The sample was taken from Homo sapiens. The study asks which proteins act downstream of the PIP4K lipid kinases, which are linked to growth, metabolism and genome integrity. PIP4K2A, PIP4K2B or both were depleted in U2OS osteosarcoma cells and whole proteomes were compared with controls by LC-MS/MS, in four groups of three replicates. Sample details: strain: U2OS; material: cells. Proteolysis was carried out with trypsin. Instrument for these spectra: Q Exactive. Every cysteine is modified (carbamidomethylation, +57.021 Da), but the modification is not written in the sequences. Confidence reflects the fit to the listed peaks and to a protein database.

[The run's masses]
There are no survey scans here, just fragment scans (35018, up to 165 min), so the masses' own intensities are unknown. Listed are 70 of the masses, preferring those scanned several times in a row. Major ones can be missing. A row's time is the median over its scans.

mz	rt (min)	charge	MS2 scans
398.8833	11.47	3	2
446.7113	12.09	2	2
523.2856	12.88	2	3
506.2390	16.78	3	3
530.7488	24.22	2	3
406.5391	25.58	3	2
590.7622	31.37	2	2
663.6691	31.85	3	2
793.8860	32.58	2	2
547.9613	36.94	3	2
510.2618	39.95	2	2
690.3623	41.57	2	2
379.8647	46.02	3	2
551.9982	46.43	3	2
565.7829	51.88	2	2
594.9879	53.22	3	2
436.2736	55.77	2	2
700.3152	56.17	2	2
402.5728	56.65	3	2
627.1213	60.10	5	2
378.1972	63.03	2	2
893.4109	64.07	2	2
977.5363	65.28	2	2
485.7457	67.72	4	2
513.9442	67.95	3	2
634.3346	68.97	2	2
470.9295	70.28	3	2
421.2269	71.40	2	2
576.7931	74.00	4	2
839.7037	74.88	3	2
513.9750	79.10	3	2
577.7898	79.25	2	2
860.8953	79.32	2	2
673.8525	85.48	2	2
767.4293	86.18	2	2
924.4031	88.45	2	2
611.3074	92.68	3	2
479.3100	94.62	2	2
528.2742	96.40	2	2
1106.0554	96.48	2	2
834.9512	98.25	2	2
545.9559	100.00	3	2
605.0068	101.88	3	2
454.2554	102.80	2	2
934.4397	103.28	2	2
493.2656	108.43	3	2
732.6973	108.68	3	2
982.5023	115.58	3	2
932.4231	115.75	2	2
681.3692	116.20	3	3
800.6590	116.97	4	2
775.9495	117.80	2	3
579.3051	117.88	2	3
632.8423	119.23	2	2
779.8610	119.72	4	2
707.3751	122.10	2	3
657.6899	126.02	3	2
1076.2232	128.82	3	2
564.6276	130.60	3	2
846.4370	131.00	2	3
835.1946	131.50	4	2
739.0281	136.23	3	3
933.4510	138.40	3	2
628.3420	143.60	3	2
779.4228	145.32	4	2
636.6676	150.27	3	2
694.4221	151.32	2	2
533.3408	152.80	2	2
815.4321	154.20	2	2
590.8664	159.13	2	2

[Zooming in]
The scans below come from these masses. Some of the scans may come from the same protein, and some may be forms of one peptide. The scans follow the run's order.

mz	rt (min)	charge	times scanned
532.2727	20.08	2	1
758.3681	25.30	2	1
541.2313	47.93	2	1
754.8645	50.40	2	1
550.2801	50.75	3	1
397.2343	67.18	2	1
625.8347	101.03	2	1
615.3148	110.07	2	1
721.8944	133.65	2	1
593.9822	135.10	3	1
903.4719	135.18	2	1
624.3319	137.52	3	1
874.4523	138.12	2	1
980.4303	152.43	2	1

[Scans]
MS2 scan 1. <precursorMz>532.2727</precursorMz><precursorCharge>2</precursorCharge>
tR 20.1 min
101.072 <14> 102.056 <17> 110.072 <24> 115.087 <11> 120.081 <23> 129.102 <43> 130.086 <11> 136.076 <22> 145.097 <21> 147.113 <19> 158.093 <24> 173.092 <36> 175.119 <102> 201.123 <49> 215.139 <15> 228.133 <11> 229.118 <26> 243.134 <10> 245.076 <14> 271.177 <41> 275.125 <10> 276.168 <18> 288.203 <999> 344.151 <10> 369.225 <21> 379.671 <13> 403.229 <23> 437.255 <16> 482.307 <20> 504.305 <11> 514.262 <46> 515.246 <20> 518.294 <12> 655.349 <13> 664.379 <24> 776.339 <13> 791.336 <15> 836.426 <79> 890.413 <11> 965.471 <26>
Peptide candidates: {"TLFSPDDLR": "85%"}
Protein: NACHT, LRR and PYD domains-containing protein 1 (NLRP1, Q9C000)
Fragment assignments:
imm(F) 120.081
y1-NH3 158.093
y1 175.119
int DL-CO 201.123
b2 215.139
int DL 229.118
y2-NH3 271.177
y2 288.203
y3 403.229
b7 776.339

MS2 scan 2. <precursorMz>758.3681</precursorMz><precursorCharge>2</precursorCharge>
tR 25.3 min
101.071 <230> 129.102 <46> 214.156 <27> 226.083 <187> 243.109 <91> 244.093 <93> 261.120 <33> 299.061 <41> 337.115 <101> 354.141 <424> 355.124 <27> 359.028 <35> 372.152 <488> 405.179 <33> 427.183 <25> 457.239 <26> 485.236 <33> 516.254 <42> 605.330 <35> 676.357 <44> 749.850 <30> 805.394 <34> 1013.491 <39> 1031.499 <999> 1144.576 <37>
Peptide candidates: {"ENQIPEEAGSSGLGK": "90%"}
Protein: PCNA-associated factor (PCLAF, Q15004)
Fragment assignments:
imm(Q) 101.071
y1-H2O 129.102
b2-H2O 226.083
int NQ 243.109
b2 244.093
b3-H2O 354.141
b3-NH3 355.124
b3 372.152
int PEEA 427.183
a4 457.239
b4 485.236
y11²⁺ 516.254
y7 605.330
y8 676.357
p-NH3²⁺ 749.850
y11-H2O 1013.491
y11 1031.499
y12 1144.576

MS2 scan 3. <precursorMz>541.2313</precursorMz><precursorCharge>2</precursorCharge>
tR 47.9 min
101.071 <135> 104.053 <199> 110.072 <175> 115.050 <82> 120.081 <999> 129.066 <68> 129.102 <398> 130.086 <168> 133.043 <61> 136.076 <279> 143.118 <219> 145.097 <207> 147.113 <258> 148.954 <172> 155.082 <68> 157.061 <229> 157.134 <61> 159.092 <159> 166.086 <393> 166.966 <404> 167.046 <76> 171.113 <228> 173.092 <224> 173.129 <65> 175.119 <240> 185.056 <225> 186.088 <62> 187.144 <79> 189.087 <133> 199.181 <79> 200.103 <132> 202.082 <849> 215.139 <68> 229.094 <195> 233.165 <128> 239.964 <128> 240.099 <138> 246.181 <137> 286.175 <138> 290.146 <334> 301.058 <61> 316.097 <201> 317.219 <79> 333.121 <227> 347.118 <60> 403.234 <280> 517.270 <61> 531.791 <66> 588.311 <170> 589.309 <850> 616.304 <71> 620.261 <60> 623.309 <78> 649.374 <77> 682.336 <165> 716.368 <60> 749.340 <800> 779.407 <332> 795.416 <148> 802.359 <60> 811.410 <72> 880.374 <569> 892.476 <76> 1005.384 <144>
Peptide candidates: {"SNMCWLRD": "99%"}
Protein: Mitochondrial-processing peptidase subunit beta (PMPCB, O75439)
Fragment assignments:
imm(M) 104.053
imm(C(cam)) 133.043
imm(W) 159.092
b2-NH3 185.056
b2 202.082
y2 290.146
b3-NH3 316.097
b3 333.121
y3 403.234
y4 589.309
int CWLR 616.304
y5 749.340
y6 880.374

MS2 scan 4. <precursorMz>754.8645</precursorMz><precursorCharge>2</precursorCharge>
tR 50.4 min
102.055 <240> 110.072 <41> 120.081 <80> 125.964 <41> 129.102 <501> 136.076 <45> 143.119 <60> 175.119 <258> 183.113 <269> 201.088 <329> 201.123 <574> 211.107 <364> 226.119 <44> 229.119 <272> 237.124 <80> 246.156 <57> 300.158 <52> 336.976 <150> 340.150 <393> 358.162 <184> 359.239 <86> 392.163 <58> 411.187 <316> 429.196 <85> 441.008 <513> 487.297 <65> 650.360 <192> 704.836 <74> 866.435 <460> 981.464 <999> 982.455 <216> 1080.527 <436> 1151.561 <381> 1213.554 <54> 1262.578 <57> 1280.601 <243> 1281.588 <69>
Peptide candidates: {"EVEAVDSEYQLAR": "99%"}
Protein: Nardilysin (NRDC, O43847)
Fragment assignments:
a1 102.055
imm(Y) 136.076
y1 175.119
int EA 201.088
a2 201.123
b2-H2O 211.107
b2 229.119
y2 246.156
int VEA 300.158
b3-H2O 340.150
b3 358.162
y3 359.239
b4-H2O 411.187
b4 429.196
y4 487.297
y5 650.360
y7 866.435
y8 981.464
y9 1080.527
y10 1151.561
y11 1280.601

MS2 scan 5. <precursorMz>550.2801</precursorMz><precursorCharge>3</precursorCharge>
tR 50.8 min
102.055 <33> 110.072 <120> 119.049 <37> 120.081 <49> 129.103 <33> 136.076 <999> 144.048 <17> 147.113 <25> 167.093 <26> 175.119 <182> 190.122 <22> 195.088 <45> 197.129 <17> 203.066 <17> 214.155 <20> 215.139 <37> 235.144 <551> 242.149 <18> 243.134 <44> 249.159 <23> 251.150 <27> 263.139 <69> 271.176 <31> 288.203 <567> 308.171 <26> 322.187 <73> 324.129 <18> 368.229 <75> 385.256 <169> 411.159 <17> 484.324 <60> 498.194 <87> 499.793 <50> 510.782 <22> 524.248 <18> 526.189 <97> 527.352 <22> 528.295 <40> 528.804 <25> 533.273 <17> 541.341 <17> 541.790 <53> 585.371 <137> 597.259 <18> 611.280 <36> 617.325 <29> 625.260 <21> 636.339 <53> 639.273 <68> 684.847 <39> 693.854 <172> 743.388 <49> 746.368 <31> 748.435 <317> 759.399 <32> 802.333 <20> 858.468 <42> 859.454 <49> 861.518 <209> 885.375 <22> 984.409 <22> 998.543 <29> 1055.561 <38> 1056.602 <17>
Peptide candidates: {"YVDSEGHLYTVPIR": "99%"}
Protein: Caveolin-1 (CAV1, Q03135)
Fragment assignments:
imm(E) 102.055
imm(H) 110.072
imm(Y) 136.076
int GH-CO 167.093
y1 175.119
int GH 195.088
int VP 197.129
int DS 203.066
a2 235.144
int HL 251.150
b2 263.139
y2-NH3 271.176
y2 288.203
int GHL 308.171
int EGH 324.129
y3-NH3 368.229
y3 385.256
int SEGH 411.159
y4 484.324
y8²⁺ 499.793
y5 585.371
y11²⁺ 636.339
y12-H2O²⁺ 684.847
y12²⁺ 693.854
y13²⁺ 743.388
y6 748.435
y7 861.518

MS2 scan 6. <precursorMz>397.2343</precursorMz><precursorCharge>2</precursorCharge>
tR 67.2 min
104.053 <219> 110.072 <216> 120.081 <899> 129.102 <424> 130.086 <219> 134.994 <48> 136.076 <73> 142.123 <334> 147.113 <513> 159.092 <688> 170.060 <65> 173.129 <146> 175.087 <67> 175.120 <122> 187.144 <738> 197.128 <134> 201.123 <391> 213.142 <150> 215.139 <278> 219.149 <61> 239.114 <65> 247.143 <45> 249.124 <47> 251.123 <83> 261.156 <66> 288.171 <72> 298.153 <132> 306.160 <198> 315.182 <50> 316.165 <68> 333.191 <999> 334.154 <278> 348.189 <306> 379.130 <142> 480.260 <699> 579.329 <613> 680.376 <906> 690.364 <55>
Peptide candidates: {"LSFLGTR": "55%"}
Protein: MHC class II transactivator (CIITA, P33076), if the peptide is right
Fragment assignments:
imm(F) 120.081
a2 173.129
y1 175.120
b2 201.123
y5-H2O²⁺ 288.171
y3-H2O 315.182
y3-NH3 316.165
y3 333.191
b3 348.189
y6 680.376

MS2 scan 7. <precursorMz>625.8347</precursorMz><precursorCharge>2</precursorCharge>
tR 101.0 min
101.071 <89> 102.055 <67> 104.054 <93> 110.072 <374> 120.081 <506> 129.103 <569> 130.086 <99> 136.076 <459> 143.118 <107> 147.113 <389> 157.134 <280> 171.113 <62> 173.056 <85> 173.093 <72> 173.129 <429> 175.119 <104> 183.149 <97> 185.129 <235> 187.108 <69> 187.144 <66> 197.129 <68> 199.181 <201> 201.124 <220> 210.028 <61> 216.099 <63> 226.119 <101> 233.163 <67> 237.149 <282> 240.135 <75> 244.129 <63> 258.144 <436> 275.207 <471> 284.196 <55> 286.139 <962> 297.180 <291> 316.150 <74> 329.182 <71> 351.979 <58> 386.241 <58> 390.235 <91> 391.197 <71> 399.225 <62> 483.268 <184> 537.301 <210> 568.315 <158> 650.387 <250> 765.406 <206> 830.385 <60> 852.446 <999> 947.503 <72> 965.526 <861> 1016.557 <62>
Peptide candidates: {"DGIISDIFDKK": "99%"}
Protein: Interferon-induced, double-stranded RNA-activated protein kinase (EIF2AK2, P19525)
Fragment assignments:
imm(F) 120.081
y1-H2O 129.103
y1-NH3 130.086
int GI-CO 143.118
y1 147.113
int GI 171.113
b2 173.056
int IS-CO 173.129
int IS 201.124
int DK 244.129
a3 258.144
y2 275.207
int GII 284.196
b3 286.139
int ISD 316.150
y3 390.235
int FDK 391.197
b4 399.225
y8²⁺ 483.268
y4 537.301
y10²⁺ 568.315
y5 650.387
y6 765.406
y7 852.446
y8 965.526

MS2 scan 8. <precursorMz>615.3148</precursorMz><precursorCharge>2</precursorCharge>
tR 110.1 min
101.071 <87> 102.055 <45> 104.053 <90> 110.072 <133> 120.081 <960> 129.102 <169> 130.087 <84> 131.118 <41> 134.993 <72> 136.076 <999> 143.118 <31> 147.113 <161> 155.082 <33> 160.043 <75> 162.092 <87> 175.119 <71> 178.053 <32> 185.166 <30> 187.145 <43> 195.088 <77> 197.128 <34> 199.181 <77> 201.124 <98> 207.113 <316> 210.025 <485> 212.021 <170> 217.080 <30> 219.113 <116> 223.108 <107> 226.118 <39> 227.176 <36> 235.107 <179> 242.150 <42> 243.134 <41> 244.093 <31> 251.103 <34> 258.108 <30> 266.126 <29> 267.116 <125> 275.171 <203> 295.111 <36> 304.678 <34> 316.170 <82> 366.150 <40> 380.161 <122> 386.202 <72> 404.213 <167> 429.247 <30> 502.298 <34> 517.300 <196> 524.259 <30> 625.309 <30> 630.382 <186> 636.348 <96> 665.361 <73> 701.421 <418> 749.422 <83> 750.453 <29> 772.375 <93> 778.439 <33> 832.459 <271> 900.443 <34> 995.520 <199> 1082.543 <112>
Peptide candidates: {"FSYMAIIEGAK": "99%"}
Protein: Tyrosine-protein phosphatase non-receptor type 2 (PTPN2, P17706)
Fragment assignments:
imm(E) 102.055
imm(M) 104.053
imm(F) 120.081
y1-H2O 129.102
y1-NH3 130.087
imm(Y) 136.076
y1 147.113
int II-CO 199.181
y2-NH3 201.124
a2 207.113
int SY-CO 223.108
int II 227.176
b2 235.107
int IE 243.134
int SY 251.103
int EGA 258.108
int YM-CO 267.116
y3 275.171
int YM 295.111
int MAI 316.170
int YMA 366.150
b3-H2O 380.161
y4-H2O 386.202
y4 404.213
y5 517.300
y6 630.382
y7 701.421
y8 832.459
y9 995.520
y10 1082.543

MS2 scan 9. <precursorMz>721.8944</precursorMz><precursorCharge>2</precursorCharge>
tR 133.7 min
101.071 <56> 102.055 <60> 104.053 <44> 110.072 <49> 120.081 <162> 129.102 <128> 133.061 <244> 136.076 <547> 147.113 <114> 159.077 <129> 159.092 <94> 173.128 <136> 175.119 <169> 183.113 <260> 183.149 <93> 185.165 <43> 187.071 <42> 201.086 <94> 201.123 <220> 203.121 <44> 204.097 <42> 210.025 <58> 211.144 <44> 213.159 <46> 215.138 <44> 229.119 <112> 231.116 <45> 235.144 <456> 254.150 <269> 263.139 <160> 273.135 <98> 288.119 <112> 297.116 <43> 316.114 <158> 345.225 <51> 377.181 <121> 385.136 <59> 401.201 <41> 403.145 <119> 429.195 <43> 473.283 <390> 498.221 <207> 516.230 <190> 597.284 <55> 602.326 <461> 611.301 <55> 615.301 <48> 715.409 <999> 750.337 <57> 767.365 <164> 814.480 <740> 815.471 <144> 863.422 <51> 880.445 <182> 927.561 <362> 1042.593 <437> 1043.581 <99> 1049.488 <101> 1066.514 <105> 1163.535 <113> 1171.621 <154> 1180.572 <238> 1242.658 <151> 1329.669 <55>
Peptide candidates: {"LSAEDLVLEGAGLR": "99%"}
Protein: Laminin subunit gamma-1 (LAMC1, P11047)
Fragment assignments:
imm(E) 102.055
int SA 159.077
a2 173.128
y1 175.119
b2-H2O 183.113
int LV-CO 185.165
int EG 187.071
int AE 201.086
b2 201.123
int LV 213.159
int DL 229.119
b3-H2O 254.150
int SAE 288.119
int AED 316.114
y3 345.225
b4 401.201
int SAED 403.145
int AEDL 429.195
y5 473.283
b5-H2O 498.221
b5 516.230
y6 602.326
b6-H2O 611.301
y7 715.409
y8 814.480
y9 927.561
y10 1042.593
y11 1171.621
y12 1242.658

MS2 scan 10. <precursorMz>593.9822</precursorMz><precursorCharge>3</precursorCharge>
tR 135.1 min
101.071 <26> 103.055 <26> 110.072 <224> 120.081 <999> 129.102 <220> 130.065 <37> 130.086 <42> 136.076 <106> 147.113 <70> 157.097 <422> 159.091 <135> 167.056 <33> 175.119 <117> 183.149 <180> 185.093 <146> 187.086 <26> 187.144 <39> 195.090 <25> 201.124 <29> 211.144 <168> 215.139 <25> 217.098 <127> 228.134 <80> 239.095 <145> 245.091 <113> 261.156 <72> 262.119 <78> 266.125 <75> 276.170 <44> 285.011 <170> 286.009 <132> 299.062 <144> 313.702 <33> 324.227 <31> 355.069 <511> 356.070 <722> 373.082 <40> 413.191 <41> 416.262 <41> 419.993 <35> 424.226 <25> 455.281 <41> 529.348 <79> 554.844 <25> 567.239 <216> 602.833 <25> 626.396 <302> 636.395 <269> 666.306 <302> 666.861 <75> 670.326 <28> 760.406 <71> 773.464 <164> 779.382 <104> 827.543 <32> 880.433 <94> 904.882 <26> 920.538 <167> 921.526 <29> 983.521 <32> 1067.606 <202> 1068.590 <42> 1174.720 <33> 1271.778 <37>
Peptide candidates: {"FNSVAGHFFFPLLQR": "99%"}
Protein: Telomere length regulation protein TEL2 homolog (TELO2, Q9Y4R8)
Fragment assignments:
imm(Q) 101.071
imm(H) 110.072
imm(F) 120.081
y1 175.119
int VAG 228.134
b2-NH3 245.091
b2 262.119
int AGH 266.125
y5²⁺ 313.702
int PLL 324.227
int AGHF 413.191
y3 416.262
y4 529.348
y9²⁺ 602.833
y5 626.396
y11²⁺ 666.861
y6 773.464
y7 920.538
y8 1067.606

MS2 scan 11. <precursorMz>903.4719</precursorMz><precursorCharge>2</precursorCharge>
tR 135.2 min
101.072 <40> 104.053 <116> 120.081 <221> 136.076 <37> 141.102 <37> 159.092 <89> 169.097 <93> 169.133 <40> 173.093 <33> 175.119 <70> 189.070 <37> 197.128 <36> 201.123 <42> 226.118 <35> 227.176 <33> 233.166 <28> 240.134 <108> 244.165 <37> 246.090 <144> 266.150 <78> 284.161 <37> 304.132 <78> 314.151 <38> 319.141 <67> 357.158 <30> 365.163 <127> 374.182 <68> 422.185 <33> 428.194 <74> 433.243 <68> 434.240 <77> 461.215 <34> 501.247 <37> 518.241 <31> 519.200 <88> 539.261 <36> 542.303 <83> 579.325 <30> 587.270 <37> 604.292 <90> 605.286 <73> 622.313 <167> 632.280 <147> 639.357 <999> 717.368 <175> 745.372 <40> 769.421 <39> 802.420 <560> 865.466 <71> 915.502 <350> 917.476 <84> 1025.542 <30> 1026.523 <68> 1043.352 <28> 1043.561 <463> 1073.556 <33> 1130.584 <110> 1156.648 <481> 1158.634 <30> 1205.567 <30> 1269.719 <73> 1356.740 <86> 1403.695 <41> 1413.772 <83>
Peptide candidates: {"MGGFGSIIQLYPGGGPVR": "99%"}
Protein: tRNA (adenine(58)-N(1))-methyltransferase non-catalytic subunit TRM6 (TRMT6, Q9UJA5)
Fragment assignments:
imm(Q) 101.072
imm(M) 104.053
imm(F) 120.081
imm(Y) 136.076
int PV-CO 169.133
y1 175.119
b2 189.070
int PV 197.128
int SI 201.123
int II 227.176
b3 246.090
int GGFG 319.141
b6-H2O 519.200
y6 542.303
b7-H2O 632.280
y7 639.357
b8-H2O 745.372
y8 802.420
y9 915.502
y10-NH3 1026.523
y10 1043.561
y11 1156.648
y12 1269.719
y13 1356.740
y14 1413.772

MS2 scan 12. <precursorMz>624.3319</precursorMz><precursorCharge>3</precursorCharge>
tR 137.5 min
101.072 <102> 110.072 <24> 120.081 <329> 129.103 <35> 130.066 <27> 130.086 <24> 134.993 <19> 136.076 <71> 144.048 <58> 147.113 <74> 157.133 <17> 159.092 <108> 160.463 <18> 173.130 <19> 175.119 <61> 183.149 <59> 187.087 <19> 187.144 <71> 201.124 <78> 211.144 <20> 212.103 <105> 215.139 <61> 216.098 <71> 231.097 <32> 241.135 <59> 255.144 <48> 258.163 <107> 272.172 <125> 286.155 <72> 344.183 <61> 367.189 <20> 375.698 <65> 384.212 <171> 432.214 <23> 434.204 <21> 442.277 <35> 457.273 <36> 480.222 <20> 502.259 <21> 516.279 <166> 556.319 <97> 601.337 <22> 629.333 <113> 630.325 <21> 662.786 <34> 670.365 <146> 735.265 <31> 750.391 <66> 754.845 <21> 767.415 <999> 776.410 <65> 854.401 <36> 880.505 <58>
Peptide candidates: {"WVTEIFSQIPNNGLPR": "99%"}
Protein: Nardilysin (NRDC, O43847)
Fragment assignments:
imm(Q) 101.072
imm(F) 120.081
imm(W) 159.092
int VT-CO 173.130
y1 175.119
int IP-CO 183.149
int VT 201.124
int IP 211.144
int PN 212.103
int SQ 216.098
int TE 231.097
y2-NH3 255.144
a2 258.163
y2 272.172
b2 286.155
int TEI 344.183
y7-NH3²⁺ 375.698
y7²⁺ 384.212
y4 442.277
y5 556.319
a5 601.337
b5 629.333
y6 670.365
y7-NH3 750.391
y7 767.415
y8 880.505

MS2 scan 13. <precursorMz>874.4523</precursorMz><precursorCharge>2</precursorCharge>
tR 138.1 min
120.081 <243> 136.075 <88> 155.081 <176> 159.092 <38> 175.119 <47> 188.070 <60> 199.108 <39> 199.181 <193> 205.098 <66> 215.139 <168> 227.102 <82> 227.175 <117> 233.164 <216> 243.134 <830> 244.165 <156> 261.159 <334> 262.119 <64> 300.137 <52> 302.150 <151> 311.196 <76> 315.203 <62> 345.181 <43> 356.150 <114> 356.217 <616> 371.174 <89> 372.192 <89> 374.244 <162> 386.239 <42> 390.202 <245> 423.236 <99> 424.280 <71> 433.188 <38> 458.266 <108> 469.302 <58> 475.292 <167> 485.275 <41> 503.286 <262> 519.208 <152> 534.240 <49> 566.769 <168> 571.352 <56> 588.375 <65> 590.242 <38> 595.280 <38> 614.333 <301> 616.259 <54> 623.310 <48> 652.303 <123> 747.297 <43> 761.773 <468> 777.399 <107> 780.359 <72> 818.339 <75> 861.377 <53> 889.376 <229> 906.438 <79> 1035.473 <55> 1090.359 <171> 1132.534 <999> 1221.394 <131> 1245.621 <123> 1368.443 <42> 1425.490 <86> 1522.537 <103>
Peptide candidates: {"LELFLPEEYPMAAPK": "99%"}
Protein: Ubiquitin-conjugating enzyme E2 N (UBE2N, P61088)
Fragment assignments:
imm(F) 120.081
imm(Y) 136.075
int PE-CO 199.108
a2 215.139
int PE 227.102
int LF-CO 233.164
b2 243.134
y2 244.165
int LF 261.159
int PMA 300.137
y3 315.203
b3 356.217
int PMAA 371.174
int ELF-H2O 372.192
int LFL 374.244
y4 386.239
int ELF 390.202
a4 475.292
b4-H2O 485.275
b4 503.286
int PEEY 519.208
y10²⁺ 566.769
y6 614.333
int PEEYP 616.259
y11²⁺ 623.310
int PEEYPM 747.297
y7 777.399
y8 906.438
y9 1035.473
y10 1132.534
y11 1245.621

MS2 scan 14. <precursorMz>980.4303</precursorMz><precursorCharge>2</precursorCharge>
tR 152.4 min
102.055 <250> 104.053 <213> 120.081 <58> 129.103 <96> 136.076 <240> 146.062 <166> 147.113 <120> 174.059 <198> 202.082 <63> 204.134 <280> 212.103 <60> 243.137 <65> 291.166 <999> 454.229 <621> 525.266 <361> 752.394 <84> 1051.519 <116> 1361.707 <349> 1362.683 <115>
Peptide candidates: {"[+42.0106]-EGCVSNLM[+15.9949]VCNLAYSGK": "90%"}
Protein: 26S proteasome non-ATPase regulatory subunit 10 (PSMD10, O75832)
Fragment assignments:
imm(E) 102.055
imm(M) 104.053
y1-H2O 129.103
imm(Y) 136.076
y1 147.113
int SN 202.082
y2 204.134
y3 291.166
y4 454.229
y5 525.266
y7 752.394

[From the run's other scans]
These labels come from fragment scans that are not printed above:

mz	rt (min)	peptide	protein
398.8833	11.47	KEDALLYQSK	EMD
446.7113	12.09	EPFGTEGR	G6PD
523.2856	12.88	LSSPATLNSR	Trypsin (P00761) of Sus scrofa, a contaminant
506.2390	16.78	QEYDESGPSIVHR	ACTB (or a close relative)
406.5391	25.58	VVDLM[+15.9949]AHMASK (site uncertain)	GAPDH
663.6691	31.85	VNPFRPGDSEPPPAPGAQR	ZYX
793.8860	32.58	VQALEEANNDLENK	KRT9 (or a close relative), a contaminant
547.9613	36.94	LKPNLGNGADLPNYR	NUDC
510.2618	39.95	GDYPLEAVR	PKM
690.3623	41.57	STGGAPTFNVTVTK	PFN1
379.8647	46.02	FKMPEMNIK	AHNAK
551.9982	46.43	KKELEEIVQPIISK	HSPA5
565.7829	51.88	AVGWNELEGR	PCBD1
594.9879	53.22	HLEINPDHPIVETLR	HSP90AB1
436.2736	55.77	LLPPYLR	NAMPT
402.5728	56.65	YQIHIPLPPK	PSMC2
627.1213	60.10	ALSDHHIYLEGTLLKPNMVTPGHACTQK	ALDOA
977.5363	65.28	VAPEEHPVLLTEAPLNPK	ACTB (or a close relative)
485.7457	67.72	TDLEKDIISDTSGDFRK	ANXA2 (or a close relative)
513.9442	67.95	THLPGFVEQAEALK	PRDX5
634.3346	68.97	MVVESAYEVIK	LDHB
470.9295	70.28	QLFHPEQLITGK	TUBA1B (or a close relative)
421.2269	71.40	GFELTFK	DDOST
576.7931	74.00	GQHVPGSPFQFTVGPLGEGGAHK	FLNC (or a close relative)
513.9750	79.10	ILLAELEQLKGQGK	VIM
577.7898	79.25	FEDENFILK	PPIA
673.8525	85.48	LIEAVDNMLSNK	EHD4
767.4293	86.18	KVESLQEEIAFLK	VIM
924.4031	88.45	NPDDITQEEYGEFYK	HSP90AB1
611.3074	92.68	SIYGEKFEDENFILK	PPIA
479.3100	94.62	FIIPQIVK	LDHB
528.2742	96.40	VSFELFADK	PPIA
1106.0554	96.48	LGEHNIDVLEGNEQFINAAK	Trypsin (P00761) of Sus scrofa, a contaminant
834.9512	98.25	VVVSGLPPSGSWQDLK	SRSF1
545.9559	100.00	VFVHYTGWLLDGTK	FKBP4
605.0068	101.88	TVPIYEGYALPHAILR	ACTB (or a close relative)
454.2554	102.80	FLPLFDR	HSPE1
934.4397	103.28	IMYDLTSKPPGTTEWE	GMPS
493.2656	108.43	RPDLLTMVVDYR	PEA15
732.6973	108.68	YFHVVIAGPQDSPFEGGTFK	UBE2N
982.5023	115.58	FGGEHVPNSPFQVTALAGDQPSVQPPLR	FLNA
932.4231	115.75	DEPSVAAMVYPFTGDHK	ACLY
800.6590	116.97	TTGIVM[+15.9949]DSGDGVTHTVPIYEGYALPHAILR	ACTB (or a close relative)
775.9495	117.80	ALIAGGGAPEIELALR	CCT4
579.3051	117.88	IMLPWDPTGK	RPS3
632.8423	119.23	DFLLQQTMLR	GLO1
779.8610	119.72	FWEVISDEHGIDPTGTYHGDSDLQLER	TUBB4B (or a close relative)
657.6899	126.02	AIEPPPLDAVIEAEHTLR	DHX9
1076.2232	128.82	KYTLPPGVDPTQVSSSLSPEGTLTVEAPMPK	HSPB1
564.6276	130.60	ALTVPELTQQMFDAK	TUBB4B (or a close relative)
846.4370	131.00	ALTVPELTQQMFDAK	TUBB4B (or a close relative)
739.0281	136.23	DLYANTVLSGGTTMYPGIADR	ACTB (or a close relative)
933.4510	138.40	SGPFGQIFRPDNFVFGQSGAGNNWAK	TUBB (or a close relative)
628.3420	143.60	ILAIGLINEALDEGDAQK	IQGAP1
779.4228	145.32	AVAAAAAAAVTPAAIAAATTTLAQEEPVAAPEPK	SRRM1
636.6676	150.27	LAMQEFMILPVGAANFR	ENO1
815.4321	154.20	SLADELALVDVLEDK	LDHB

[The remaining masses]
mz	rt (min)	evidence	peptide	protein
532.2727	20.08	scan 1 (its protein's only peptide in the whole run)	TLFSPDDLR	NLRP1 (rests on one peptide)
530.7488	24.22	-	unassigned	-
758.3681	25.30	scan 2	ENQIPEEAGSSGLGK	PCLAF
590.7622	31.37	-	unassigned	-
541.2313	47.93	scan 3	SNMCWLRD	PMPCB
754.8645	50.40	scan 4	EVEAVDSEYQLAR	NRDC
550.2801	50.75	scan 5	YVDSEGHLYTVPIR	CAV1
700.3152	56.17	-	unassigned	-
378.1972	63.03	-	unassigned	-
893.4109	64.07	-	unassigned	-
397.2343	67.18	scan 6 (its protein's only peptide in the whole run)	LSFLGTR (uncertain)	CIITA, if the peptide is right (rests on one peptide)
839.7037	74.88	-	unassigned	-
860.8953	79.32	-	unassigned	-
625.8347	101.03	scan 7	DGIISDIFDKK	EIF2AK2
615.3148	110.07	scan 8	FSYMAIIEGAK	PTPN2
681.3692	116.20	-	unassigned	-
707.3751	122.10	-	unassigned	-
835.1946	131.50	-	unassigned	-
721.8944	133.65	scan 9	LSAEDLVLEGAGLR	LAMC1
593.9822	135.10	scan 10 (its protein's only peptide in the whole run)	FNSVAGHFFFPLLQR	TELO2 (rests on one peptide)
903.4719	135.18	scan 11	MGGFGSIIQLYPGGGPVR	TRMT6
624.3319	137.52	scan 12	WVTEIFSQIPNNGLPR	NRDC
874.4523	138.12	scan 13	LELFLPEEYPMAAPK	UBE2N
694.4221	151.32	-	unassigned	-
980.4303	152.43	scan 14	[+42.0106]-EGCVSNLM[+15.9949]VCNLAYSGK	PSMD10
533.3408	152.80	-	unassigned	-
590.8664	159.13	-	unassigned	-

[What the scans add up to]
- Scans 4 and 12: 2 peptides of Nardilysin (NRDC, O43847). These scans cover residues 307-319 and 395-410 of its 1151 residues.